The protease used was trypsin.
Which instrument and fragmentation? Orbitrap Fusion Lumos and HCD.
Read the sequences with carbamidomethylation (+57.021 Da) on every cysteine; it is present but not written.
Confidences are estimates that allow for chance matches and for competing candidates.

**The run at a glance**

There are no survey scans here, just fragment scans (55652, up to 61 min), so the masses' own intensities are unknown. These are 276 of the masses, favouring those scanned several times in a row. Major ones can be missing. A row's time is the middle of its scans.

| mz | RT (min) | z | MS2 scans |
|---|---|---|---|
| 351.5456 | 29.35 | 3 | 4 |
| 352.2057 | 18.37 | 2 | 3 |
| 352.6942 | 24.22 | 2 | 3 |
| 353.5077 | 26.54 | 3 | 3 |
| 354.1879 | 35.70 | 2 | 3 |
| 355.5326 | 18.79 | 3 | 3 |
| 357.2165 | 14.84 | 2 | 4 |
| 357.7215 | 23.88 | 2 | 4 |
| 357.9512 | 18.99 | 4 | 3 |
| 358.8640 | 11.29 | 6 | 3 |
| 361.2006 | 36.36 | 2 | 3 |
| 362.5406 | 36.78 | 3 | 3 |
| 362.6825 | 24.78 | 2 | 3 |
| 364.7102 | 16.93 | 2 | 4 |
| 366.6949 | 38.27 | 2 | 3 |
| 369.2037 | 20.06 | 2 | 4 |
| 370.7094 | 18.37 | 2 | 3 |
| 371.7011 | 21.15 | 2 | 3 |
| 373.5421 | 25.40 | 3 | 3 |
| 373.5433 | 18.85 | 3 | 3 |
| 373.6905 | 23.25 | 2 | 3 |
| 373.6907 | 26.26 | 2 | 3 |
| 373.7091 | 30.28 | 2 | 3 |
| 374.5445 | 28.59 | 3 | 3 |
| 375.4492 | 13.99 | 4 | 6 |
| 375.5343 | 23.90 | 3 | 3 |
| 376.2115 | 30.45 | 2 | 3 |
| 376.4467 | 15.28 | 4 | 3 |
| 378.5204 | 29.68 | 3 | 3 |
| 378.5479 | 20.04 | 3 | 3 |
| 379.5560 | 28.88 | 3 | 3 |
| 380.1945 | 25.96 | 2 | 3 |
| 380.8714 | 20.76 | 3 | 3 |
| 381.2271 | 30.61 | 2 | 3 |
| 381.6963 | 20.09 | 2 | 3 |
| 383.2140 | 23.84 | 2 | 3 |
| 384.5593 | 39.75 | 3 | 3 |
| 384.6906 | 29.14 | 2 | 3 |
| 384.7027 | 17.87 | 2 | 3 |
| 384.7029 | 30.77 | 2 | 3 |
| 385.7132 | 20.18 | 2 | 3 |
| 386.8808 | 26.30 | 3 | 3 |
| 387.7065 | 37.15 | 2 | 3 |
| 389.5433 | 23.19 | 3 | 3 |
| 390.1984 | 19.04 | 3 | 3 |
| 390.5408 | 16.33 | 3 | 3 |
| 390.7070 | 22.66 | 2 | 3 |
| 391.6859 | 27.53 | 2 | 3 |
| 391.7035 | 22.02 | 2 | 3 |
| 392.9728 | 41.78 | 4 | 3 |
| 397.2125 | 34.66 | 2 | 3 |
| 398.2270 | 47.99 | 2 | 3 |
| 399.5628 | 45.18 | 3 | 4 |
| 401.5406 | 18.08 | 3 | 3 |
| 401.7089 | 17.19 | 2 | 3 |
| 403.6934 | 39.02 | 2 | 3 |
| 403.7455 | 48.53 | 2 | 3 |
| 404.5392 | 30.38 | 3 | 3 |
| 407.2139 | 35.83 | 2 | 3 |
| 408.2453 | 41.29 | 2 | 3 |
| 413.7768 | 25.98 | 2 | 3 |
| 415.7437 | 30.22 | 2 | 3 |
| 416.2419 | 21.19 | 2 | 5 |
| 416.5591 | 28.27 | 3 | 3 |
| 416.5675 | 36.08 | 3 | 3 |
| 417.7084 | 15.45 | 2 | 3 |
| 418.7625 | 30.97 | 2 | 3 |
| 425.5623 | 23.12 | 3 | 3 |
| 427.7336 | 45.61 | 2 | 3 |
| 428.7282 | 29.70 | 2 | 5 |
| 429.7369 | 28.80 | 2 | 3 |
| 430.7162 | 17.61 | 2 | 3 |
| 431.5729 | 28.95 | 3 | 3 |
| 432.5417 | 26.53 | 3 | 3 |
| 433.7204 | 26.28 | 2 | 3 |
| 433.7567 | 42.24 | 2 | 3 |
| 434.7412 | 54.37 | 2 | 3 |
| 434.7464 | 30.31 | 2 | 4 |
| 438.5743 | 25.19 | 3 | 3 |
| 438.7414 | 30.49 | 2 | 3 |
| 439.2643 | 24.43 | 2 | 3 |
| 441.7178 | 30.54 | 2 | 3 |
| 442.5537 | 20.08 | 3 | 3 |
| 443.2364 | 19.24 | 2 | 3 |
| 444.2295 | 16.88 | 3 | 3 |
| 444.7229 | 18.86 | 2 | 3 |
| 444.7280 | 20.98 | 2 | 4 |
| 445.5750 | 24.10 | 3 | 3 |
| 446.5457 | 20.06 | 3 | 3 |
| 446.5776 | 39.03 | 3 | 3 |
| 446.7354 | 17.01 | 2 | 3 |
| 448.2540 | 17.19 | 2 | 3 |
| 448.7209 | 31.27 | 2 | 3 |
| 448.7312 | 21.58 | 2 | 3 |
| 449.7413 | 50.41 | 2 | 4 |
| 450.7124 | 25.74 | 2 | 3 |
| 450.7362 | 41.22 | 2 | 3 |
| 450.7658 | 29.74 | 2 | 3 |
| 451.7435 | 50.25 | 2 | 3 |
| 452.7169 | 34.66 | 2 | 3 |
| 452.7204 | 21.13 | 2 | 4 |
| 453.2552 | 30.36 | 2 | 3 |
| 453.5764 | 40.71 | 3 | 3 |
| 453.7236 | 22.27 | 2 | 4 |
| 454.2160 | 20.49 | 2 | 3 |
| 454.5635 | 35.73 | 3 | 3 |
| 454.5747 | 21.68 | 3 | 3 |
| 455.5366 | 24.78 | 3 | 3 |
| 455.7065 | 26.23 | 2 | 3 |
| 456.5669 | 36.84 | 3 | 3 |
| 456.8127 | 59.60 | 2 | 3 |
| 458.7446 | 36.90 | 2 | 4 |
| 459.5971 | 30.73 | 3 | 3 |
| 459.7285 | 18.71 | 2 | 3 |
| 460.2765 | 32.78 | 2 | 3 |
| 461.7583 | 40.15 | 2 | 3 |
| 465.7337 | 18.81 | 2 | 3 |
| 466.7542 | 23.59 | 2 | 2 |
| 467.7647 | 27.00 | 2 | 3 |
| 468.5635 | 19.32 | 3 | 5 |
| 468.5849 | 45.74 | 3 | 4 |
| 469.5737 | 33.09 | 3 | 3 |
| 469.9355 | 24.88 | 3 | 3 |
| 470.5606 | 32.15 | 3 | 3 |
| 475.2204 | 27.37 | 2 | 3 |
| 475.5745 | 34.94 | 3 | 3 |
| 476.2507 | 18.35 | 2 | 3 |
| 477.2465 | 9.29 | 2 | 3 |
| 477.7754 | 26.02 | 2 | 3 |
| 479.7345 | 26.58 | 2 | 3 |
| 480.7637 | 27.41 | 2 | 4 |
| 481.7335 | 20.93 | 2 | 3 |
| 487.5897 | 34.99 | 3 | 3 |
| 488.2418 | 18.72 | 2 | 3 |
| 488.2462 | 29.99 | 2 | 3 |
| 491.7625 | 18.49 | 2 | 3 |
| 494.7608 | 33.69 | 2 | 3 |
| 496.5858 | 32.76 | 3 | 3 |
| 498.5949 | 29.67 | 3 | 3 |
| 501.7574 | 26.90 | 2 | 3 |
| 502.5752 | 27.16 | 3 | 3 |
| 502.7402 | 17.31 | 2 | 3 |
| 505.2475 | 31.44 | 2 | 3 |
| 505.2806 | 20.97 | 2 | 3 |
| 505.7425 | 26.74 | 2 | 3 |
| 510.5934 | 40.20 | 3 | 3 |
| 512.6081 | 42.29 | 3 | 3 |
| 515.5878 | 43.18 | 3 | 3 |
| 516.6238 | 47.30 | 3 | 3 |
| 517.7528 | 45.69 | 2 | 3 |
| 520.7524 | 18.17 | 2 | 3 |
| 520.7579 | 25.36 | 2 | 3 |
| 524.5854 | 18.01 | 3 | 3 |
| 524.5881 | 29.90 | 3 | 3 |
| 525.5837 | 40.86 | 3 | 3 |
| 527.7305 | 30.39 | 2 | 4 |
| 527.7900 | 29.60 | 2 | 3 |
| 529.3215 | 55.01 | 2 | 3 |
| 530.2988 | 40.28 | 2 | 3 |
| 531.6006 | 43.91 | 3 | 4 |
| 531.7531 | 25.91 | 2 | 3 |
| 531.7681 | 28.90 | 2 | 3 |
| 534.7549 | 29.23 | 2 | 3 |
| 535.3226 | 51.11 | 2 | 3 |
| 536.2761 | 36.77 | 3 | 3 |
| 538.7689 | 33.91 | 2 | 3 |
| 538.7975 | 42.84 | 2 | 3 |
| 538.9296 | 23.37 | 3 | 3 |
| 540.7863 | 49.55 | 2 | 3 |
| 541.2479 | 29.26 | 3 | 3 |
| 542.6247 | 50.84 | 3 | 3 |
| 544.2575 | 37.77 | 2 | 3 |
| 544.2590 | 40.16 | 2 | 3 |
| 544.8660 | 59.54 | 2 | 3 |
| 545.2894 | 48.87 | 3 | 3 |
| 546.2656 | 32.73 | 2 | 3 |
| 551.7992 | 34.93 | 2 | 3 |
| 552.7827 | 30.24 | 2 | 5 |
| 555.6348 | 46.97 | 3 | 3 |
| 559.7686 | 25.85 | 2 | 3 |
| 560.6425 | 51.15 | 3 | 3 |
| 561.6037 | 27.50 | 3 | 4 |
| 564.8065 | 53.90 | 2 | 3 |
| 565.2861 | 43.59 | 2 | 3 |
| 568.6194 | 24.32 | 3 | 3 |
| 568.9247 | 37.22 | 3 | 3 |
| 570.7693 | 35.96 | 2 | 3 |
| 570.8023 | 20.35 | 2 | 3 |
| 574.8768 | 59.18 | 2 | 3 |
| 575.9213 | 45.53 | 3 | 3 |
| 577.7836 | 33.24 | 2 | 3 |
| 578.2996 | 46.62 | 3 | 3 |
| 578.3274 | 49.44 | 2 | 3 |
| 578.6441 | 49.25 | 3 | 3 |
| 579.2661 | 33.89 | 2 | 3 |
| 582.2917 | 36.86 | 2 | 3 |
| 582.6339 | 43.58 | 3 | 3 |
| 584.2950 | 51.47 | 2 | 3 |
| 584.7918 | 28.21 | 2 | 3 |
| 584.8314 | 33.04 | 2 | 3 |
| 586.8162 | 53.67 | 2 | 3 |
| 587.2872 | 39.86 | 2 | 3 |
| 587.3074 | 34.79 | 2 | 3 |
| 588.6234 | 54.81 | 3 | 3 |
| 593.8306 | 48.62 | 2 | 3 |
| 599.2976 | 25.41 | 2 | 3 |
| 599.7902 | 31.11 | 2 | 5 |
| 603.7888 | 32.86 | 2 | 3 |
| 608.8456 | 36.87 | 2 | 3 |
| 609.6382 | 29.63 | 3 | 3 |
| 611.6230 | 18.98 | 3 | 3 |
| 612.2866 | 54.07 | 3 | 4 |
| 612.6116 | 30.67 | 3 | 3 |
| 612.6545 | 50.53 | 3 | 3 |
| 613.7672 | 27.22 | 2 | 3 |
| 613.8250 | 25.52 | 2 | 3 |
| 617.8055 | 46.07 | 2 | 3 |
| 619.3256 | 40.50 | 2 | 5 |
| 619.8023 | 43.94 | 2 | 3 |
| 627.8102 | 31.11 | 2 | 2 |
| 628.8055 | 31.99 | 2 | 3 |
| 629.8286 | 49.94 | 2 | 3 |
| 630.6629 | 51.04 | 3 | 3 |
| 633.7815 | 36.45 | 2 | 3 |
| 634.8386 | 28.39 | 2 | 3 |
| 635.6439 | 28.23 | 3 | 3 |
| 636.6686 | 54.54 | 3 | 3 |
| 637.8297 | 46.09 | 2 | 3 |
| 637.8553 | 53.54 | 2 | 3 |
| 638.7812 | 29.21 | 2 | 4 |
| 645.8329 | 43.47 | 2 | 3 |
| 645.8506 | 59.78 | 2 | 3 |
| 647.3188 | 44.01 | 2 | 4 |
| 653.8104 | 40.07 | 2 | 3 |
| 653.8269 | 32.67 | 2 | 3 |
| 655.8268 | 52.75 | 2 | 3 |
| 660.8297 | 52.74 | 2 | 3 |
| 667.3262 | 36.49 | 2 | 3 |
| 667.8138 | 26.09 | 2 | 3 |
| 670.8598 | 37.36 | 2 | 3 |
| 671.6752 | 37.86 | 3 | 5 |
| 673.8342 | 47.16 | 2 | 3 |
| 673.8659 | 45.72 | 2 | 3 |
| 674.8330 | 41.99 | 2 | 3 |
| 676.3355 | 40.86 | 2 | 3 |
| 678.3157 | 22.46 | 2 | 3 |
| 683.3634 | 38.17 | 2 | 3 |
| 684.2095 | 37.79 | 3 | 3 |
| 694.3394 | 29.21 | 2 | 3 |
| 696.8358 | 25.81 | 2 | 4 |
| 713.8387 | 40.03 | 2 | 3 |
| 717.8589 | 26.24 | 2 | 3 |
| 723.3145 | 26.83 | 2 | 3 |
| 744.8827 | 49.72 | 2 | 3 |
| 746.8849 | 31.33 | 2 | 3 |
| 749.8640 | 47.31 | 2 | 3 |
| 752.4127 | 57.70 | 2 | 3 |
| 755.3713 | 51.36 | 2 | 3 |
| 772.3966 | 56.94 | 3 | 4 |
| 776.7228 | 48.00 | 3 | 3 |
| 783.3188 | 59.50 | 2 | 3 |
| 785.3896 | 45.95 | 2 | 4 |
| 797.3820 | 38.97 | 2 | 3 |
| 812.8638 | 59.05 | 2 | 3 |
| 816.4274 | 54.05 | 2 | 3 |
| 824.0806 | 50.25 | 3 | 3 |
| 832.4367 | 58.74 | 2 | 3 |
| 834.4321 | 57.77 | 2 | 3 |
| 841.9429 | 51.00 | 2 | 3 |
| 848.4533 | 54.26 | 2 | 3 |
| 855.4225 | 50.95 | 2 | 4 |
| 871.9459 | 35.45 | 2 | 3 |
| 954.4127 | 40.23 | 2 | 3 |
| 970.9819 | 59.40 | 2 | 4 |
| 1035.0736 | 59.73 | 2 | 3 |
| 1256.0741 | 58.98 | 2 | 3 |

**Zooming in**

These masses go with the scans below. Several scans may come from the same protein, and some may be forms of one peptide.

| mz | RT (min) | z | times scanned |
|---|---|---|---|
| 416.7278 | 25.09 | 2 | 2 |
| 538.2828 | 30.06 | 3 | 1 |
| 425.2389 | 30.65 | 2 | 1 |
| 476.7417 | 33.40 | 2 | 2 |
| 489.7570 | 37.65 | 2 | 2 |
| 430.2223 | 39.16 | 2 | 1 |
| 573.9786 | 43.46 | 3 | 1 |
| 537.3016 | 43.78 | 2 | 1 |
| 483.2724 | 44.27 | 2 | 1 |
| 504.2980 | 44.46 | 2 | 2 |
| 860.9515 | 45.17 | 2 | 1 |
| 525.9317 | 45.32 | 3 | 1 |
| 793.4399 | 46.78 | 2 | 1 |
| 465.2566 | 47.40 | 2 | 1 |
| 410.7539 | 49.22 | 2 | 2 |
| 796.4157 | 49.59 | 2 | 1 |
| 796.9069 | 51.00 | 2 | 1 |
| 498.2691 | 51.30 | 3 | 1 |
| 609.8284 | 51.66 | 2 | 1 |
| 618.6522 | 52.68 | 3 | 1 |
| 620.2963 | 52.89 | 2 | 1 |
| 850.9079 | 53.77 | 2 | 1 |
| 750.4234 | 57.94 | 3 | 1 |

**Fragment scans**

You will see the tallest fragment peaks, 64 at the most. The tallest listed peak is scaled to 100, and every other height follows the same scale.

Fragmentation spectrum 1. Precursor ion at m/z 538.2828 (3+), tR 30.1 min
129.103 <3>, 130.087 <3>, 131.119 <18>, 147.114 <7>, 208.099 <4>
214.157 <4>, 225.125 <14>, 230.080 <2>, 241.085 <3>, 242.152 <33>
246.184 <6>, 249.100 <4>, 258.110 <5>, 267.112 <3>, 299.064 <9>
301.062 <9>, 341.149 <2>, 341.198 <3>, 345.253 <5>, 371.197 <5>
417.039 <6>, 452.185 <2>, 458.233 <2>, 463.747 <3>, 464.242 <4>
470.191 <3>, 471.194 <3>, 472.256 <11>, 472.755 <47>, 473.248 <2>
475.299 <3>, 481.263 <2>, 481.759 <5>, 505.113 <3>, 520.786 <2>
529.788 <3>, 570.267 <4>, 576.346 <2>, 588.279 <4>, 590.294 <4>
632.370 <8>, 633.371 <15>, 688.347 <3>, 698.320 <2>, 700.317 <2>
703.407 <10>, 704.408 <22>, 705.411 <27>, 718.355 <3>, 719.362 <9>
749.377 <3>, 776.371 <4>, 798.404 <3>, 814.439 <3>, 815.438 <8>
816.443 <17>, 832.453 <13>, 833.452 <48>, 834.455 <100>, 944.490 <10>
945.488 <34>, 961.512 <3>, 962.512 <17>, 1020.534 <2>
Candidate peptides:
1. EHVNIGTIGHVDHGK, 90%
Matched peaks: 147.114 -> y1 | 249.100 -> b2-H2O | 129.103 -> y1-H2O | 267.112 -> b2 | 749.377 -> y7 | 341.198 -> y3 | 130.087 -> y1-NH3 | 1020.534 -> y10
Further peaks fit a co-eluting peptide: IQEAGTEVVK/2 at m/z 537.30, with 242.152 -> b2 | 246.184 -> y2 | 345.253 -> y3 | 371.197 -> b3 | 632.370 -> y6 | 703.407 -> y7 | 832.453 -> y8

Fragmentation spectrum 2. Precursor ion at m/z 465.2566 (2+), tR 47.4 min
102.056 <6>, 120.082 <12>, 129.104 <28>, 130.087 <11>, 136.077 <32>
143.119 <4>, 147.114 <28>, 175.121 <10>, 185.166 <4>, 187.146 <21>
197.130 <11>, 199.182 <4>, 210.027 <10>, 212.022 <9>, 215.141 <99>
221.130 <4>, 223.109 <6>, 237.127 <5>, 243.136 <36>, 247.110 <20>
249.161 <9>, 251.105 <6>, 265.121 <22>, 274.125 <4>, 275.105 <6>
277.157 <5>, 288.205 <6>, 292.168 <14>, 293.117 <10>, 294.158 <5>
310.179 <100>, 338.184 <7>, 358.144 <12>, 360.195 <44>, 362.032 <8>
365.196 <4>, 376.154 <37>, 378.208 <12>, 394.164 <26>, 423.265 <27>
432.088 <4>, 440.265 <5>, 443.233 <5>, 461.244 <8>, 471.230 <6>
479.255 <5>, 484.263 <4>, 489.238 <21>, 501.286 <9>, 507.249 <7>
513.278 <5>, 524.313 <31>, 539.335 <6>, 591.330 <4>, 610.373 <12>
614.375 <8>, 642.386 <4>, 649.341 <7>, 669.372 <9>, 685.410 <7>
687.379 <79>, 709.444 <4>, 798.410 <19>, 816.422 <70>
Candidate peptides:
1. IEYTIYK, 99%
Matched peaks: 310.179 -> y2 | 215.141 -> a2 | 687.379 -> y5 | 816.422 -> y6 | 376.154 -> EYT-H2O internal | 243.136 -> b2 | 136.077 -> immonium Y | 524.313 -> y4 | 147.114 -> y1 | 129.104 -> y1-H2O | 423.265 -> y3 | 394.164 -> EYT internal | 265.121 -> YT internal | 489.238 -> b4-H2O | 247.110 -> YT-H2O internal | 798.410 -> y6-H2O | 292.168 -> y2-H2O | 378.208 -> a3 | 130.087 -> y1-NH3 | 293.117 -> EY internal | 249.161 -> IY-CO internal | 669.372 -> y5-H2O | 507.249 -> b4 | 102.056 -> immonium E | 275.105 -> EY-H2O internal | 237.127 -> YT-CO internal | 277.157 -> IY internal | 479.255 -> a4
Further peaks fit a co-eluting peptide: KVLCLAVAVGHVK/3 at m/z 465.29, with 440.265 -> y4 | 539.335 -> y5 | 610.373 -> y6 | 614.375 -> b5 | 685.410 -> b6 | 709.444 -> y7

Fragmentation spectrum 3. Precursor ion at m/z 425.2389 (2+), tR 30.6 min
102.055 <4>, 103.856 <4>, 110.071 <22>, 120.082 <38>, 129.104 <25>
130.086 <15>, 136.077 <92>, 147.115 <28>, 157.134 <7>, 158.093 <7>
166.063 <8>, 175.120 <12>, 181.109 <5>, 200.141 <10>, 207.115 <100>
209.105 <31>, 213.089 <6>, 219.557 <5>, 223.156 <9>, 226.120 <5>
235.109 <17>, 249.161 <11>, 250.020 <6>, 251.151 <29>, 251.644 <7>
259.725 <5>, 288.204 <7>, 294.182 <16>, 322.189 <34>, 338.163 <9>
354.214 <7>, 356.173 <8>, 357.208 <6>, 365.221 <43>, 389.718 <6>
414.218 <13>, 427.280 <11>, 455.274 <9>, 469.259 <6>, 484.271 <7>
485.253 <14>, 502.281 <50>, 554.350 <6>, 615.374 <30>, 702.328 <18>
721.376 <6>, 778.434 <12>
Candidate peptides:
1. AYIHAFK, 99%
Matched peaks: 207.115 -> a2 | 136.077 -> immonium Y | 502.281 -> y4 | 365.221 -> y3 | 120.082 -> immonium F | 322.189 -> IHA internal | 209.105 -> HA internal | 251.151 -> IH internal | 147.115 -> y1 | 129.104 -> y1-H2O | 110.071 -> immonium H | 235.109 -> b2 | 294.182 -> y2 | 130.086 -> y1-NH3 | 485.253 -> b4 | 414.218 -> YIH internal | 778.434 -> y6 | 223.156 -> IH-CO internal | 356.173 -> HAF internal | 251.644 -> y4++ | 484.271 -> y4-H2O | 469.259 -> IHAF internal | 389.718 -> y6++ | 181.109 -> HA-CO internal

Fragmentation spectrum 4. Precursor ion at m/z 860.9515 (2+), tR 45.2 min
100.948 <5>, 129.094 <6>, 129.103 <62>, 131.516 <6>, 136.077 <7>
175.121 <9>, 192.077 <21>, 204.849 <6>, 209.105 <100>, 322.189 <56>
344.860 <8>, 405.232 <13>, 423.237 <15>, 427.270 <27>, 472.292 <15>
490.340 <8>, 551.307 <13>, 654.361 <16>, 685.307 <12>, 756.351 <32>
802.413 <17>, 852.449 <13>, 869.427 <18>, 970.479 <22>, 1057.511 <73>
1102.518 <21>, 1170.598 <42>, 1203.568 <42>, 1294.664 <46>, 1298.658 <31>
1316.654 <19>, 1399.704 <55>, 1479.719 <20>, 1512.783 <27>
Candidate peptides:
1. KIYITGQDSNQ[+0.9840]PSLR, 55%
2. KIYITGQDSN[+0.9840]QPSLR, 40%
Positional isomers that this scan does not fully resolve.
Matched peaks, assuming the first: 1203.568 -> y11 | 1102.518 -> y10 | 1479.719 -> y13 | 1316.654 -> y12 | 802.413 -> y7 | 472.292 -> y4 | 852.449 -> precursor-NH3++ | 175.121 -> y1 | 136.077 -> immonium Y

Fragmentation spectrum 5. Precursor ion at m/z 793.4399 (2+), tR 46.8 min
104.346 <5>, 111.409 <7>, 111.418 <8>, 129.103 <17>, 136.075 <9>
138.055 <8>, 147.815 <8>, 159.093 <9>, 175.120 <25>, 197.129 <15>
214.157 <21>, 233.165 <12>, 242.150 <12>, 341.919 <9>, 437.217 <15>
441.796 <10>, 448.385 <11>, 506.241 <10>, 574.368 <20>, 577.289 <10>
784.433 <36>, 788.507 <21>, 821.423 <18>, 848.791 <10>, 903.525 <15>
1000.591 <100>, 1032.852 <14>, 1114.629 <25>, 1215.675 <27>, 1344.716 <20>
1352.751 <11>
Candidate peptides:
1. QLETNPDTIASIKR, 99%
Matched peaks: 1000.591 -> y9 | 784.433 -> precursor-H2O++ | 1215.675 -> y11 | 175.120 -> y1 | 1114.629 -> y10 | 214.157 -> a2 | 788.507 -> y7 | 1344.716 -> y12 | 574.368 -> y5 | 903.525 -> y8 | 242.150 -> b2

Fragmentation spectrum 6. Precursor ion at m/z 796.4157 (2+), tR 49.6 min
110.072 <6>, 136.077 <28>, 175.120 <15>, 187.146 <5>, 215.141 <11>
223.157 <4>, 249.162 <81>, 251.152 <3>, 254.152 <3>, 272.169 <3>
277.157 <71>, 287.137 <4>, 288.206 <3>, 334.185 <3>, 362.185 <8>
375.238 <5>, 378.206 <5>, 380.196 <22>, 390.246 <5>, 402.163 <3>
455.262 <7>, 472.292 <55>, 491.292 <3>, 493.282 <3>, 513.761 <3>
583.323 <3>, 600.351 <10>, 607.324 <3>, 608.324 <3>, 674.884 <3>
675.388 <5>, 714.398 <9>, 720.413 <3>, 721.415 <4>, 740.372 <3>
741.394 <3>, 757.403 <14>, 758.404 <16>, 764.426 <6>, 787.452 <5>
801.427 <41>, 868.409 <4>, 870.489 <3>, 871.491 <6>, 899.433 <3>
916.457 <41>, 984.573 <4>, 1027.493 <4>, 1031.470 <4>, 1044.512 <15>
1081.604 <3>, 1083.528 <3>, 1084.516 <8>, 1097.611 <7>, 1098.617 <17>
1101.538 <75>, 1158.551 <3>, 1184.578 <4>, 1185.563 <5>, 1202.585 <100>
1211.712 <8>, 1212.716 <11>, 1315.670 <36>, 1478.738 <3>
Candidate peptides:
1. IYITGQDSNQPSLR, 99%
Matched peaks: 1202.585 -> y11 | 249.162 -> a2 | 1101.538 -> y10 | 277.157 -> b2 | 472.292 -> y4 | 801.427 -> y7 | 916.457 -> y8 | 1315.670 -> y12 | 136.077 -> immonium Y | 1044.512 -> y9 | 175.120 -> y1 | 215.141 -> IT internal | 600.351 -> y5 | 714.398 -> y6 | 1084.516 -> y10-NH3 | 455.262 -> y4-NH3 | 1185.563 -> y11-NH3 | 390.246 -> b3 | 187.146 -> IT-CO internal | 378.206 -> YIT internal | 375.238 -> y3 | 1027.493 -> y9-NH3 | 1184.578 -> y11-H2O | 287.137 -> TGQ internal | 288.206 -> y2 | 1083.528 -> y10-H2O | 583.323 -> y5-NH3 | 1478.738 -> y13 | 899.433 -> y8-NH3 | 491.292 -> b4 | 402.163 -> TGQD internal | 513.761 -> y9-H2O++
Further peaks fit a co-eluting peptide: ELHINLIPNKQDR/2 at m/z 795.45, with 380.196 -> b3 | 493.282 -> b4 | 607.324 -> b5 | 720.413 -> b6 | 757.403 -> y6 | 870.489 -> y7 | 1097.611 -> y9

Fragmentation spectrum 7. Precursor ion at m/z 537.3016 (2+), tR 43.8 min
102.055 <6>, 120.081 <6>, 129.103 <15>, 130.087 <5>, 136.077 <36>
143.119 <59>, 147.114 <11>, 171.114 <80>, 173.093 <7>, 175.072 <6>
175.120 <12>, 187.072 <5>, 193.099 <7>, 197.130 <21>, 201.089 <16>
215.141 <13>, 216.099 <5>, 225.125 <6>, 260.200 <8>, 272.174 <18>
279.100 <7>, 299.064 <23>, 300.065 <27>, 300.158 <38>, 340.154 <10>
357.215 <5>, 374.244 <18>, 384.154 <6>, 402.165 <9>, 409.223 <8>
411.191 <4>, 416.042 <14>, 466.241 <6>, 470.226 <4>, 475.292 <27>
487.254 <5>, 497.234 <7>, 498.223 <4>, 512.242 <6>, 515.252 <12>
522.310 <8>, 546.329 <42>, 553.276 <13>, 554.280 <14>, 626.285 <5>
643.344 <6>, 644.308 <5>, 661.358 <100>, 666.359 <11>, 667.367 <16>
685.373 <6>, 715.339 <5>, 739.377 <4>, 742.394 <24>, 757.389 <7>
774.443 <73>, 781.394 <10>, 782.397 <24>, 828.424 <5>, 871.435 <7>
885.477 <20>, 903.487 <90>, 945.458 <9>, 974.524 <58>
Candidate peptides:
1. VAEIDATNIK, 99%
Matched peaks: 661.358 -> y6 | 903.487 -> y8 | 171.114 -> b2 | 774.443 -> y7 | 143.119 -> a2 | 974.524 -> y9 | 546.329 -> y5 | 300.158 -> b3 | 475.292 -> y4 | 885.477 -> y8-H2O | 374.244 -> y3 | 201.089 -> AE internal | 129.103 -> y1-H2O | 147.114 -> y1 | 402.165 -> DATN internal | 260.200 -> y2 | 173.093 -> AT internal | 643.344 -> y6-H2O | 102.055 -> immonium E | 357.215 -> y3-NH3 | 130.087 -> y1-NH3 | 216.099 -> TN internal | 187.072 -> DA internal

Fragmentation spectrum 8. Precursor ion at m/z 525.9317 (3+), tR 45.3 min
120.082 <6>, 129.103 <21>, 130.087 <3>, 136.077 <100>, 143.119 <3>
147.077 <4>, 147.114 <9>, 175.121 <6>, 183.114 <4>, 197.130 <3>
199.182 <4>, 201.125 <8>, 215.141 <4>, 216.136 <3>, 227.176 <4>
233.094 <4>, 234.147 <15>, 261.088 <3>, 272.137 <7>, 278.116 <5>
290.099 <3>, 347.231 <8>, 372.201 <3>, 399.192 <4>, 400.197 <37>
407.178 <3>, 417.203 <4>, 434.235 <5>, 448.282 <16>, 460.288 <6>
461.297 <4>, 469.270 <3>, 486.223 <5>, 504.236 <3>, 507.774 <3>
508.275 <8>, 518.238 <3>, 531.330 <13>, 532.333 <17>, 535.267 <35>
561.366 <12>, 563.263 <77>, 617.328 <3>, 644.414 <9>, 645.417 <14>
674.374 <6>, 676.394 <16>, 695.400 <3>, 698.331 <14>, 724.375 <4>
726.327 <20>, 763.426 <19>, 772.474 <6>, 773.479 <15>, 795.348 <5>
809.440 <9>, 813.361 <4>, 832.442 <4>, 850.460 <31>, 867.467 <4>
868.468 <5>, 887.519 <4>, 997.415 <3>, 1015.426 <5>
Candidate peptides:
1. RDQYYSSDITLSK, 99%
Matched peaks: 136.077 -> immonium Y | 563.263 -> b4 | 400.197 -> b3 | 535.267 -> a4 | 850.460 -> y8 | 129.103 -> y1-H2O | 726.327 -> b5 | 763.426 -> y7 | 448.282 -> y4 | 676.394 -> y6 | 234.147 -> y2 | 698.331 -> a5 | 561.366 -> y5 | 147.114 -> y1 | 201.125 -> LS internal | 347.231 -> y3 | 272.137 -> b2 | 1015.426 -> b8 | 795.348 -> b6-H2O | 215.141 -> IT internal | 813.361 -> b6 | 417.203 -> SDIT internal | 183.114 -> LS-H2O internal | 832.442 -> y8-H2O | 372.201 -> a3 | 216.136 -> y2-H2O | 130.087 -> y1-NH3 | 197.130 -> IT-H2O internal | 997.415 -> b8-H2O | 290.099 -> SSD internal

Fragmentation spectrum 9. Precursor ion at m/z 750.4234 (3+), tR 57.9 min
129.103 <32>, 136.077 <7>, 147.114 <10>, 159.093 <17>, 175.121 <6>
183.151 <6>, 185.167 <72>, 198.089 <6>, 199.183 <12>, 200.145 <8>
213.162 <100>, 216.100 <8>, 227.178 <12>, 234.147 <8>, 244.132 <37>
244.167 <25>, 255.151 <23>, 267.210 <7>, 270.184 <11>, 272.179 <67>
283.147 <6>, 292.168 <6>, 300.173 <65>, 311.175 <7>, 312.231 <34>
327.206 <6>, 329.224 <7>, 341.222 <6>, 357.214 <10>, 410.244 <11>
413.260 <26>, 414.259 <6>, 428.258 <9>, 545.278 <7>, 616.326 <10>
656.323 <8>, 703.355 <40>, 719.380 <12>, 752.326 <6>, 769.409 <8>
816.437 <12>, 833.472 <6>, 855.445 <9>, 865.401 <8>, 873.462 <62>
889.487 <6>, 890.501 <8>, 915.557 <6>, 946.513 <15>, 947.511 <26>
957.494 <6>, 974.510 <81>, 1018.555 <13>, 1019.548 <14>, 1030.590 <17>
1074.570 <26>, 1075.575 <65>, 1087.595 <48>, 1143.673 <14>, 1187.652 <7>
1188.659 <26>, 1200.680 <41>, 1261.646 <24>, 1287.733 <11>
Candidate peptides:
1. IVNTIVGYKPLSVLEEEMSK, 90%
Matched peaks: 213.162 -> b2 | 185.167 -> a2 | 129.103 -> y1-H2O | 1261.646 -> y11 | 410.244 -> b4-H2O | 147.114 -> y1 | 428.258 -> b4 | 865.401 -> y7 | 234.147 -> y2 | 136.077 -> immonium Y | 327.206 -> b3 | 752.326 -> y6

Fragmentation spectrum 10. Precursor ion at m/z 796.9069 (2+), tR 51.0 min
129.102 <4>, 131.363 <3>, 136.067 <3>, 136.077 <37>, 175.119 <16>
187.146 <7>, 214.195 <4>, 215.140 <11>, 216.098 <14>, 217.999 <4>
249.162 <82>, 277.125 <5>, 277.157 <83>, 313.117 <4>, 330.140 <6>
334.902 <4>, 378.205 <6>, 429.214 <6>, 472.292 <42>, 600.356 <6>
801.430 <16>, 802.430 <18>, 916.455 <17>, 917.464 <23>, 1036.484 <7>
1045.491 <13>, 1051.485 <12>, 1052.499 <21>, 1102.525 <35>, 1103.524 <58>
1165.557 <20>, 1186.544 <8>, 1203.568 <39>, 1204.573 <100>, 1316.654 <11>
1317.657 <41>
Against scan 6, this peptide measures about 0.98 Da heavier. Recurring here: that scan's b2, y1, y4, y5, y7 and y8. Moved by the same mass: scan 6's y9 to 1045.491, y10 to 1102.525, y11 to 1203.568, y12 to 1316.654.
Candidate peptides:
1. IYITGQ[+0.9840]DSNQPSLR, 99%
Matched peaks: 277.157 -> b2 | 249.162 -> a2 | 472.292 -> y4 | 1203.568 -> y11 | 136.077 -> immonium Y | 1102.525 -> y10 | 916.455 -> y8 | 801.430 -> y7 | 175.119 -> y1 | 1045.491 -> y9 | 1316.654 -> y12 | 215.140 -> IT internal | 1186.544 -> y11-NH3 | 187.146 -> IT-CO internal | 600.356 -> y5 | 378.205 -> YIT internal

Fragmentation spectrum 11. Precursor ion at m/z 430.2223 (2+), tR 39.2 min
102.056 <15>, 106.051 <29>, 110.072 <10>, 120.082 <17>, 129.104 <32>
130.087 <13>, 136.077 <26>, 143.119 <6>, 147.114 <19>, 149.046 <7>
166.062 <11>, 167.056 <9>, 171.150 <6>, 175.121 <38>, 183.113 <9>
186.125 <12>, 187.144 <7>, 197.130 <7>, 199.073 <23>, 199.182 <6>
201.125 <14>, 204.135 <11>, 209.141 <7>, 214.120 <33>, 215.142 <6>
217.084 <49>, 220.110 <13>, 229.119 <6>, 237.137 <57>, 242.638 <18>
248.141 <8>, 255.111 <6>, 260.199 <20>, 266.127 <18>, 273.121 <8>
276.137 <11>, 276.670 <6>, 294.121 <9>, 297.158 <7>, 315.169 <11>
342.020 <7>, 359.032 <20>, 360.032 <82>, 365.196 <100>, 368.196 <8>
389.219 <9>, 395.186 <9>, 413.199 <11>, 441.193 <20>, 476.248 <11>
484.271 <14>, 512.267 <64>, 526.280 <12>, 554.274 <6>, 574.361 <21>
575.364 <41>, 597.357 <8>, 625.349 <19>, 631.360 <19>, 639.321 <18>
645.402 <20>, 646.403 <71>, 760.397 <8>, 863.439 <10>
Candidate peptides:
1. VHQFLES, 95%
Matched peaks: 365.196 -> b3 | 512.267 -> b4 | 237.137 -> b2 | 217.084 -> y2-H2O | 106.051 -> y1 | 625.349 -> b5 | 120.082 -> immonium F | 102.056 -> immonium E | 484.271 -> a4 | 526.280 -> HQFL internal | 413.199 -> HQF internal | 110.072 -> immonium H | 389.219 -> QFL internal | 597.357 -> a5 | 209.141 -> a2

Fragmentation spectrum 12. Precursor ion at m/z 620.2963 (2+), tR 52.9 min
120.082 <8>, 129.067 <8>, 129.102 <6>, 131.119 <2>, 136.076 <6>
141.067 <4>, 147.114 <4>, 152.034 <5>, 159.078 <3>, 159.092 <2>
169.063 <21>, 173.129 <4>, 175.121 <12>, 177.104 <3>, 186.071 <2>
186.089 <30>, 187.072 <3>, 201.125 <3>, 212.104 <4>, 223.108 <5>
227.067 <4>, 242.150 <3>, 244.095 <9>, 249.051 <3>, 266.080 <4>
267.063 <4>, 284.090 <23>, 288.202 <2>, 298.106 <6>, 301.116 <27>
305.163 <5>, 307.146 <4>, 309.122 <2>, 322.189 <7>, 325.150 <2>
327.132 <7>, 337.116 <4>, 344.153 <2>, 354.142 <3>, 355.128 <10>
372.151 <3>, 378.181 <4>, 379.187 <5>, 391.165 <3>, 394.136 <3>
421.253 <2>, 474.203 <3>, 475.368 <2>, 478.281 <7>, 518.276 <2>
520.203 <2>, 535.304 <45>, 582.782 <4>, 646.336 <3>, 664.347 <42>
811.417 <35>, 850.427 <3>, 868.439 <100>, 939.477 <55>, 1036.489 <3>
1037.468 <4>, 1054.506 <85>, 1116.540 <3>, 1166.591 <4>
Candidate peptides:
1. GQDAGFEGGVFR, 99%
Matched peaks: 868.439 -> y8 | 1054.506 -> y10 | 939.477 -> y9 | 535.304 -> y5 | 664.347 -> y6 | 811.417 -> y7 | 186.089 -> b2 | 301.116 -> b3 | 284.090 -> b3-NH3 | 169.063 -> b2-NH3 | 175.121 -> y1 | 355.128 -> b4-NH3 | 244.095 -> QD internal | 120.082 -> immonium F | 129.067 -> AG internal | 322.189 -> y2 | 478.281 -> y4 | 305.163 -> y2-NH3 | 1037.468 -> y10-NH3 | 582.782 -> y11-H2O++ | 372.151 -> b4 | 159.078 -> DA-CO internal | 187.072 -> DA internal | 1036.489 -> y10-H2O | 646.336 -> y6-H2O | 354.142 -> b4-H2O | 850.427 -> y8-H2O | 391.165 -> DAGF internal | 518.276 -> y5-NH3

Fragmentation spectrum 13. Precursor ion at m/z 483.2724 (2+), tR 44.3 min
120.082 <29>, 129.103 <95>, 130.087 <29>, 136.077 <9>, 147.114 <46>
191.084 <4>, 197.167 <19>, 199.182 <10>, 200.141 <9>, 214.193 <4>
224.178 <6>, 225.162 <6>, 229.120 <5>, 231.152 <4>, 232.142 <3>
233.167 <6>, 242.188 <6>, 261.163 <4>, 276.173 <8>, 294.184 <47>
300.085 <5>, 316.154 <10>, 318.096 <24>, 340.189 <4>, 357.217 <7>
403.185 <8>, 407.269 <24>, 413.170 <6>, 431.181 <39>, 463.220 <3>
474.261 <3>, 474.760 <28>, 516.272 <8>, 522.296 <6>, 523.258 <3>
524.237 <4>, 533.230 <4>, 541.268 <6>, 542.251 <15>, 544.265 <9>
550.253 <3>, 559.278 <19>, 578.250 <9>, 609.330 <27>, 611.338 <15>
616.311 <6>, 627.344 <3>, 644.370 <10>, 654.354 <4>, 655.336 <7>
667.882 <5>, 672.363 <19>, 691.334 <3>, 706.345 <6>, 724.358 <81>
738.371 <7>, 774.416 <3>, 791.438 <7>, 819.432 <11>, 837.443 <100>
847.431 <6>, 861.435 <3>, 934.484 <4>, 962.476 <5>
Candidate peptides:
1. KLDSDLFK, 99%
Matched peaks: 837.443 -> y7 | 129.103 -> y1-H2O | 724.358 -> y6 | 294.184 -> y2 | 147.114 -> y1 | 431.181 -> LDSD internal | 130.087 -> y1-NH3 | 120.082 -> immonium F | 474.760 -> precursor-NH3++ | 609.330 -> y5 | 318.096 -> DSD internal | 407.269 -> y3 | 672.363 -> b6 | 559.278 -> b5 | 542.251 -> b5-NH3 | 819.432 -> b7 | 644.370 -> a6 | 316.154 -> LDS internal | 276.173 -> y2-H2O | 655.336 -> b6-NH3 | 791.438 -> a7 | 357.217 -> b3 | 224.178 -> b2-H2O | 225.162 -> b2-NH3 | 706.345 -> y6-H2O | 522.296 -> y4 | 541.268 -> b5-H2O | 233.167 -> LF-CO internal | 242.188 -> b2 | 300.085 -> DSD-H2O internal | 229.120 -> LD internal | 214.193 -> a2 | 654.354 -> b6-H2O | 340.189 -> b3-NH3 | 261.163 -> LF internal | 463.220 -> SDLF internal

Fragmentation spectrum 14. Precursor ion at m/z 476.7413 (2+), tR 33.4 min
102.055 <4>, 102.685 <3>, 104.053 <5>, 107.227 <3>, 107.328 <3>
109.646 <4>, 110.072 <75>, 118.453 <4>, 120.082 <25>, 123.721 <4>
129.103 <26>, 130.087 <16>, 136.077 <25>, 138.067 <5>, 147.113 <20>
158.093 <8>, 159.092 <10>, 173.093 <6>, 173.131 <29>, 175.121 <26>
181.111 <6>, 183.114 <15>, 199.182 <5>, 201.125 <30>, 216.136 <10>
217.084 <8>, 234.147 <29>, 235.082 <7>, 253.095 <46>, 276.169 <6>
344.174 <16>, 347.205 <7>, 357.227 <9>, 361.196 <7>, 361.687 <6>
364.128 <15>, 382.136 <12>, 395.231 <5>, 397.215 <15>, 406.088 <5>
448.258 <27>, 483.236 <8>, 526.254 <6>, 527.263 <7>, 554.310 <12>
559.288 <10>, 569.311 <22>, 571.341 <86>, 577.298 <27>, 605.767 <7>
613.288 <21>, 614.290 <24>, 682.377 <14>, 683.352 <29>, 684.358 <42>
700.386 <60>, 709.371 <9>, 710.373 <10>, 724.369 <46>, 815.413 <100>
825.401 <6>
Candidate peptides:
1. HDEPIWR, 99%
Matched peaks: 815.413 -> y6 | 571.341 -> y4 | 110.072 -> immonium H | 700.386 -> y5 | 253.095 -> b2 | 683.352 -> y5-NH3 | 175.121 -> y1 | 344.174 -> y2-NH3 | 364.128 -> b3-H2O | 682.377 -> y5-H2O | 554.310 -> y4-NH3 | 382.136 -> b3 | 159.092 -> immonium W | 158.093 -> y1-NH3 | 235.082 -> b2-H2O | 102.055 -> immonium E

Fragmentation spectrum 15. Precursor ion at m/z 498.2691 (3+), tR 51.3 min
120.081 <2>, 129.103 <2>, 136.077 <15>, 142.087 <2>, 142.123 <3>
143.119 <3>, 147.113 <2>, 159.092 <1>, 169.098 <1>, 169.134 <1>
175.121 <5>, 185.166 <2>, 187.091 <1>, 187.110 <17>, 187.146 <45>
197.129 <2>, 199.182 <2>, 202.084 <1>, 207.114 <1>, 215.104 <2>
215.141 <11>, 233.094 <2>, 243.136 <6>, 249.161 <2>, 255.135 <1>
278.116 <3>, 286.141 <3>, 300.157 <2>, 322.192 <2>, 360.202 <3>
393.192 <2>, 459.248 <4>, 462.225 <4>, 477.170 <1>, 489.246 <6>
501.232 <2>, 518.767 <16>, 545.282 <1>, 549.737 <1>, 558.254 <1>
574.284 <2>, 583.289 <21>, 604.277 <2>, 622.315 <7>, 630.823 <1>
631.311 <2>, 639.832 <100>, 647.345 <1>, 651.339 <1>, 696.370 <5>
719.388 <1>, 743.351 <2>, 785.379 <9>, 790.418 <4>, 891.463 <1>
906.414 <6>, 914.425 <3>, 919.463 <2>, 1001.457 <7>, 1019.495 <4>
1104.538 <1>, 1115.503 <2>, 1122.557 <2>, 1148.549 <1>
Candidate peptides:
1. TILEIYRDEQGR, 99%
Matched peaks: 639.832 -> y10++ | 187.146 -> a2 | 583.289 -> y9++ | 518.767 -> y8++ | 136.077 -> immonium Y | 215.141 -> b2 | 489.246 -> y4 | 906.414 -> y7-NH3 | 243.136 -> LE internal | 175.121 -> y1 | 696.370 -> y11++ | 1019.495 -> y8-NH3 | 462.225 -> y7++ | 360.202 -> y3 | 574.284 -> y9-H2O++ | 743.351 -> y6-NH3 | 604.277 -> y5 | 197.129 -> b2-H2O | 630.823 -> y10-H2O++ | 1148.549 -> y9-NH3

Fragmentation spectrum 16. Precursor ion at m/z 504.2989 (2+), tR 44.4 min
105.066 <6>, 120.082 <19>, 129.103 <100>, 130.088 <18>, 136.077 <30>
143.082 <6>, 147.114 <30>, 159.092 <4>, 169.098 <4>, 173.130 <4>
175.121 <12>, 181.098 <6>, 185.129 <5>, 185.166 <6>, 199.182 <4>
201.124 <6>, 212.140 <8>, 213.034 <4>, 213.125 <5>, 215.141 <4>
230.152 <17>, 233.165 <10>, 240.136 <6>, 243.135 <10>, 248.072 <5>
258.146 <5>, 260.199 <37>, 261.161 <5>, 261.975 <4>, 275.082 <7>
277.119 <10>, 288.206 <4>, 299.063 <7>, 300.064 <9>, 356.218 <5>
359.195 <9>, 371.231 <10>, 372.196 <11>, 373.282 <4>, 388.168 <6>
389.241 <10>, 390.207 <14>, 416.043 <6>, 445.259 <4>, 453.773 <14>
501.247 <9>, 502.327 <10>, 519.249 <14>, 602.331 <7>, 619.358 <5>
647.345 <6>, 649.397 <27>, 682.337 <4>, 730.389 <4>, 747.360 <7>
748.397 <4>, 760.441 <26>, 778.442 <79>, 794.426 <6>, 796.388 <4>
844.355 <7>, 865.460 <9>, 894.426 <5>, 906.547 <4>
Candidate peptides:
1. TKEFLELK, 99%
Matched peaks: 129.103 -> y1-H2O | 778.442 -> y6 | 260.199 -> y2 | 147.114 -> y1 | 649.397 -> y5 | 120.082 -> immonium F | 130.088 -> y1-NH3 | 230.152 -> b2 | 390.207 -> EFL internal | 453.773 -> y7++ | 519.249 -> EFLE internal | 372.196 -> EFL-H2O internal | 243.135 -> LE internal | 277.119 -> EF internal | 233.165 -> FL-CO internal | 371.231 -> y3-H2O | 389.241 -> y3 | 502.327 -> y4 | 359.195 -> b3 | 212.140 -> b2-H2O | 602.331 -> b5-NH3 | 240.136 -> KE-H2O internal | 619.358 -> b5 | 258.146 -> KE internal | 261.161 -> FL internal | 213.125 -> b2-NH3 | 445.259 -> y7-NH3++ | 215.141 -> LE-CO internal | 748.397 -> b6 | 906.547 -> y7 | 730.389 -> b6-H2O

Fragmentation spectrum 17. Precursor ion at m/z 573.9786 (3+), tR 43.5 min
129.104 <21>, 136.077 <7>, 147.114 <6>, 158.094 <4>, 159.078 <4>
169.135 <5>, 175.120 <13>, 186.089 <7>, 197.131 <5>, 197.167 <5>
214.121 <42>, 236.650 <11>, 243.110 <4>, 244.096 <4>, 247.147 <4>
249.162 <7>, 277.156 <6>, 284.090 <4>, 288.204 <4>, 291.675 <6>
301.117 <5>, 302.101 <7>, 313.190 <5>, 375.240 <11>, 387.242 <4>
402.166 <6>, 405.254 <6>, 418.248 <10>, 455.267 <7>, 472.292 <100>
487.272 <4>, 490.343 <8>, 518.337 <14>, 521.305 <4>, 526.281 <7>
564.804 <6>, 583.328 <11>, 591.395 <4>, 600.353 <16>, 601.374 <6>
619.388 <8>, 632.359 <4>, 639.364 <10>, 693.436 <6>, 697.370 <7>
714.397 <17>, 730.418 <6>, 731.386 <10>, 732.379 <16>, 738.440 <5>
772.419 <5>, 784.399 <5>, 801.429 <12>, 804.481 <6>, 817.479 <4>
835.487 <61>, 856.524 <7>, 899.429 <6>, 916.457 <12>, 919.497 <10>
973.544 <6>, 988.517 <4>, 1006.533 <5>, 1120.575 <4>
Compared with scan 6, this peptide measures about 128.10 Da heavier. Recurring here: that scan's y1, y2, y3, y4, y5, y6, y7 and y8. Moved by the same mass: that scan's b2 to 405.254 (b3 here), b3 to 518.337 (b4 here), b4 to 619.388 (b5 here).
Candidate peptides:
1. KIYITGQDSNQPSLR, 99%
Matched peaks: 472.292 -> y4 | 714.397 -> y6 | 600.353 -> y5 | 518.337 -> b4 | 175.120 -> y1 | 916.457 -> y8 | 801.429 -> y7 | 236.650 -> y4++ | 375.240 -> y3 | 583.328 -> y5-NH3 | 919.497 -> b8 | 490.343 -> a4 | 619.388 -> b5 | 136.077 -> immonium Y | 455.267 -> y4-NH3 | 186.089 -> GQ internal | 249.162 -> IY-CO internal | 697.370 -> y6-NH3 | 899.429 -> y8-NH3 | 402.166 -> TGQD internal | 405.254 -> b3 | 277.156 -> IY internal | 291.675 -> y5-H2O++ | 601.374 -> b5-H2O | 1006.533 -> b9 | 784.399 -> y7-NH3 | 301.117 -> GQD internal | 288.204 -> y2 | 387.242 -> b3-H2O | 1120.575 -> b10 | 244.096 -> QD internal | 243.110 -> NQ internal | 158.094 -> y1-NH3 | 159.078 -> TG internal | 591.395 -> a5 | 988.517 -> b9-H2O

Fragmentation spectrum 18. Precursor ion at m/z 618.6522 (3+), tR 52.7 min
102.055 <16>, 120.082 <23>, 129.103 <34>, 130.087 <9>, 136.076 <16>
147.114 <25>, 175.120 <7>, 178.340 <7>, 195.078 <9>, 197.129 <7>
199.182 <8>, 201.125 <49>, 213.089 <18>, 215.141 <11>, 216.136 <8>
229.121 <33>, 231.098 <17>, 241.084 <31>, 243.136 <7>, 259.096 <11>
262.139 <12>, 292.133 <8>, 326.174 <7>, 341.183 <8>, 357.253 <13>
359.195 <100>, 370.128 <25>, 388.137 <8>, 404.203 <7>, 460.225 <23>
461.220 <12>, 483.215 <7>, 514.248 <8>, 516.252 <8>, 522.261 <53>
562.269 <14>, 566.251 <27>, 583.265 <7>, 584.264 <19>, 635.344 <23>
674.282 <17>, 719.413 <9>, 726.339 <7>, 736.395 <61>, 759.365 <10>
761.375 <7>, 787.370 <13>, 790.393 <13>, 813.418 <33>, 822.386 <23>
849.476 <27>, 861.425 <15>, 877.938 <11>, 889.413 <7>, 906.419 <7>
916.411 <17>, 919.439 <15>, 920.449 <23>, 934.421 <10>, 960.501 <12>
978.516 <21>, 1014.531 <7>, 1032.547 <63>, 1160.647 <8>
Candidate peptides:
1. VESGFSSKPSEFTNPLK, 99%
Matched peaks: 1032.547 -> y9 | 201.125 -> a2 | 129.103 -> y1-H2O | 229.121 -> b2 | 813.418 -> y15++ | 147.114 -> y1 | 120.082 -> immonium F | 460.225 -> b9++ | 102.055 -> immonium E | 919.439 -> b9 | 357.253 -> y3 | 877.938 -> y16++ | 130.087 -> y1-NH3 | 719.413 -> y6 | 292.133 -> SGF internal | 1160.647 -> y10 | 1014.531 -> y9-H2O | 761.375 -> y14-NH3++
Further peaks fit a co-eluting peptide: EEEITLYPDK/2 at m/z 618.81, with 259.096 -> b2 | 262.139 -> y2 | 359.195 -> y3 | 388.137 -> b3 | 522.261 -> y4 | 635.344 -> y5 | 736.395 -> y6 | 849.476 -> y7 | 978.516 -> y8

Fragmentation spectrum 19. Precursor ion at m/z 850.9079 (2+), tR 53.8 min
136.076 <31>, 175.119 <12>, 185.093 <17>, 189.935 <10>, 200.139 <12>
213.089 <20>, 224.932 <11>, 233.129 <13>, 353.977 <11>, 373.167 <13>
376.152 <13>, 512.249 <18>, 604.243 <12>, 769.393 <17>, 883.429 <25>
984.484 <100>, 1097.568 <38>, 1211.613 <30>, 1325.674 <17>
Candidate peptides:
1. DPYNNITNSGISYSR, 99%
Matched peaks: 984.484 -> y9 | 1097.568 -> y10 | 136.076 -> immonium Y | 1211.613 -> y11 | 883.429 -> y8 | 213.089 -> b2 | 512.249 -> y4 | 185.093 -> a2 | 769.393 -> y7 | 1325.674 -> y12 | 376.152 -> b3 | 604.243 -> b5 | 175.119 -> y1

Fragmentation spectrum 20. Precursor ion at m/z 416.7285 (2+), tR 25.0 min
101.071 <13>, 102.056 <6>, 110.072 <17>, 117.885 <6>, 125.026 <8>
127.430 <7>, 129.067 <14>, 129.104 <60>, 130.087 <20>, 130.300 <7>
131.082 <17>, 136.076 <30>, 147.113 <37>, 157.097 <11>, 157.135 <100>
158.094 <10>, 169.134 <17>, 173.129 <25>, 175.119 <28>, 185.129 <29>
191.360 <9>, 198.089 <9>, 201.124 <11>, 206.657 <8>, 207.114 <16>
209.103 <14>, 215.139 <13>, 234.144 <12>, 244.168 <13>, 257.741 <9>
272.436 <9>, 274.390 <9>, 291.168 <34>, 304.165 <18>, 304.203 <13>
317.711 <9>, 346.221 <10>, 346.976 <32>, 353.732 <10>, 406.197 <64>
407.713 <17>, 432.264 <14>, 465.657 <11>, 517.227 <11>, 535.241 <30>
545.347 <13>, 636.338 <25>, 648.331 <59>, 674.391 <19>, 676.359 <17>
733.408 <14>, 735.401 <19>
Candidate peptides:
1. AILEN[+0.9840]GSK, 99%
Matched peaks: 157.135 -> a2 | 406.197 -> y4 | 129.104 -> y1-H2O | 648.331 -> y6 | 147.113 -> y1 | 291.168 -> y3 | 535.241 -> y5 | 185.129 -> b2 | 130.087 -> y1-NH3 | 407.713 -> precursor-H2O++ | 234.144 -> y2 | 517.227 -> y5-H2O | 102.056 -> immonium E

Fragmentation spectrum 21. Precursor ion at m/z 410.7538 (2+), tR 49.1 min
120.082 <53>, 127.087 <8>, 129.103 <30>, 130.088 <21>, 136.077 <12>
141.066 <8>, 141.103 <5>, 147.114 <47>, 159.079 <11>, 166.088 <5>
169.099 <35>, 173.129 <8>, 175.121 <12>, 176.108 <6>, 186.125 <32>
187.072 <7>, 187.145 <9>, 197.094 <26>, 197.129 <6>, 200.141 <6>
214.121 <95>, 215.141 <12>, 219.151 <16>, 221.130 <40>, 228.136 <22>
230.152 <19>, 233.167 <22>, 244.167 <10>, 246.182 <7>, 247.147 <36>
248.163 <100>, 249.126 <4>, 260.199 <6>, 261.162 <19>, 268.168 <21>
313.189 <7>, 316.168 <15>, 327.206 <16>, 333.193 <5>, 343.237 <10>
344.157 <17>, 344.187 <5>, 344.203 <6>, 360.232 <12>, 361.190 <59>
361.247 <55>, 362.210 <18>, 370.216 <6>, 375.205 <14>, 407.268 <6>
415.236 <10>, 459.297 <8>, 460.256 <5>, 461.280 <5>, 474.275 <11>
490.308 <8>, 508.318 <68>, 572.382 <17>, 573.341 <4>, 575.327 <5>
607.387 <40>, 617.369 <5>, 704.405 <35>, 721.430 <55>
Candidate peptides:
1. VNVFLTK, 99%
Matched peaks: 248.163 -> y2 | 214.121 -> b2 | 508.318 -> y4 | 361.190 -> NVF internal | 721.430 -> y6 | 361.247 -> y3 | 120.082 -> immonium F | 147.114 -> y1 | 607.387 -> y5 | 247.147 -> VF internal | 704.405 -> y6-NH3 | 186.125 -> a2 | 129.103 -> y1-H2O | 197.094 -> b2-NH3 | 233.167 -> FL-CO internal | 130.088 -> y1-NH3 | 261.162 -> FL internal | 230.152 -> y2-H2O | 362.210 -> FLT internal | 219.151 -> VF-CO internal | 360.232 -> VFL internal | 215.141 -> LT internal | 474.275 -> NVFL internal | 343.237 -> y3-H2O | 187.145 -> LT-CO internal | 490.308 -> y4-H2O | 313.189 -> b3 | 197.129 -> LT-H2O internal | 344.203 -> FLT-H2O internal | 460.256 -> b4 | 461.280 -> VFLT internal | 573.341 -> b5

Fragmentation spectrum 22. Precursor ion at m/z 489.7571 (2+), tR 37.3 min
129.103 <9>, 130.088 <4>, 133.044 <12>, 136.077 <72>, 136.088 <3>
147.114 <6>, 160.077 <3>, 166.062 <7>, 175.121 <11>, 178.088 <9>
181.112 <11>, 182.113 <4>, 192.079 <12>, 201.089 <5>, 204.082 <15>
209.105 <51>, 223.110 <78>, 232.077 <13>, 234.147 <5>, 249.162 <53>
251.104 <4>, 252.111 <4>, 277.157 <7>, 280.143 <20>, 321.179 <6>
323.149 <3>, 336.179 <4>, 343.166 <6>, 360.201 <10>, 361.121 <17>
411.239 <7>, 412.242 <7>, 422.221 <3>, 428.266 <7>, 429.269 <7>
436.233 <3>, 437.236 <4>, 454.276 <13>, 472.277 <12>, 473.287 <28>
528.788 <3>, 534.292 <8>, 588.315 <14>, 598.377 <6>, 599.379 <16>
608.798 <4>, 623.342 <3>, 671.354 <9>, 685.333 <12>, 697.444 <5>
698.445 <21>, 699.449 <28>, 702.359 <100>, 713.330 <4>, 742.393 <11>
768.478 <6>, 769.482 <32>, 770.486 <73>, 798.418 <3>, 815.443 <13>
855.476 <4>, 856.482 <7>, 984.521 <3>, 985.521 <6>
Candidate peptides:
1. YINDLANR, 99%
Matched peaks: 702.359 -> y6 | 136.077 -> immonium Y | 249.162 -> a2 | 473.287 -> y4 | 588.315 -> y5 | 815.443 -> y7 | 685.333 -> y6-NH3 | 175.121 -> y1 | 360.201 -> y3 | 277.157 -> b2 | 343.166 -> y6-NH3++ | 798.418 -> y7-NH3
Further peaks fit a co-eluting peptide: SYCAEIAHNVSSK/3 at m/z 489.24, with 147.114 -> y1 | 234.147 -> y2 | 251.104 -> b2 | 321.179 -> y3 | 534.292 -> y5 | 671.354 -> y6 | 742.393 -> y7 | 855.476 -> y8 | 984.521 -> y9

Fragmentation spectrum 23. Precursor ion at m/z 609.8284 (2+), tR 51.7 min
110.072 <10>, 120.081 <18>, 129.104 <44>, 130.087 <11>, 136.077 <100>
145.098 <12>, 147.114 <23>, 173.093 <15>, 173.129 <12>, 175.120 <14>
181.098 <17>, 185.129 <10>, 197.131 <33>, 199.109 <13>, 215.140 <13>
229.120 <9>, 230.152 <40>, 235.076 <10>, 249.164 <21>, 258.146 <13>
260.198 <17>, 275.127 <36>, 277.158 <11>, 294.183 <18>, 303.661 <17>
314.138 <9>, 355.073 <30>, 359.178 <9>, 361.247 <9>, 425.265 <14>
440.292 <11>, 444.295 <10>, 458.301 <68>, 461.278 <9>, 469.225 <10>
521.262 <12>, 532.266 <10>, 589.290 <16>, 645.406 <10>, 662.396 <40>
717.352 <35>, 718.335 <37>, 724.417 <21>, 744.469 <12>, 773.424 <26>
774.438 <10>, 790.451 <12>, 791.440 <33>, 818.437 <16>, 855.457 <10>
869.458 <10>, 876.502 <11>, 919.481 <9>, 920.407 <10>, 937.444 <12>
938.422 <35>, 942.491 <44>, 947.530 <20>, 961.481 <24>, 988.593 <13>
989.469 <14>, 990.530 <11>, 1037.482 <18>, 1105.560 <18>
Candidate peptides:
1. LYSMALDHIR, 90%
Matched peaks: 136.077 -> immonium Y | 942.491 -> y8 | 249.164 -> a2 | 724.417 -> y6 | 1105.560 -> y9 | 425.265 -> y3 | 175.120 -> y1 | 277.158 -> b2 | 110.072 -> immonium H | 855.457 -> y7

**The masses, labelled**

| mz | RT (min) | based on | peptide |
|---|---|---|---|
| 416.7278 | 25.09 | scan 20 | AILEN[+0.9840]GSK |
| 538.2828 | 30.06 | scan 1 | EHVNIGTIGHVDHGK |
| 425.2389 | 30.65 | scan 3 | AYIHAFK |
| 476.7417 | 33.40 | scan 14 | HDEPIWR |
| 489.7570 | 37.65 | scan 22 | YINDLANR |
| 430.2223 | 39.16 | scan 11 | VHQFLES |
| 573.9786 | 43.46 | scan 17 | KIYITGQDSNQPSLR |
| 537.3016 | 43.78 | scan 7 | VAEIDATNIK |
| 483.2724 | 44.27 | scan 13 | KLDSDLFK |
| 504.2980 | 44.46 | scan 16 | TKEFLELK |
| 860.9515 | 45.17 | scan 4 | KIYITGQDSNQ[+0.9840]PSLR (site uncertain) |
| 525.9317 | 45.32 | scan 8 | RDQYYSSDITLSK |
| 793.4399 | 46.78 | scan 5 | QLETNPDTIASIKR |
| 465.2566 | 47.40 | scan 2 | IEYTIYK |
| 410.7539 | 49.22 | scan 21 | VNVFLTK |
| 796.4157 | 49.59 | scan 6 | IYITGQDSNQPSLR |
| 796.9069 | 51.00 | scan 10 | IYITGQ[+0.9840]DSNQPSLR |
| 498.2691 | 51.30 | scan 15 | TILEIYRDEQGR |
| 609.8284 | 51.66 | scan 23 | LYSMALDHIR |
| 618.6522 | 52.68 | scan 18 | VESGFSSKPSEFTNPLK |
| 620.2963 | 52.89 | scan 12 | GQDAGFEGGVFR |
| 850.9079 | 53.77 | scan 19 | DPYNNITNSGISYSR |
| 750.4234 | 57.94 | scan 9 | IVNTIVGYKPLSVLEEEMSK |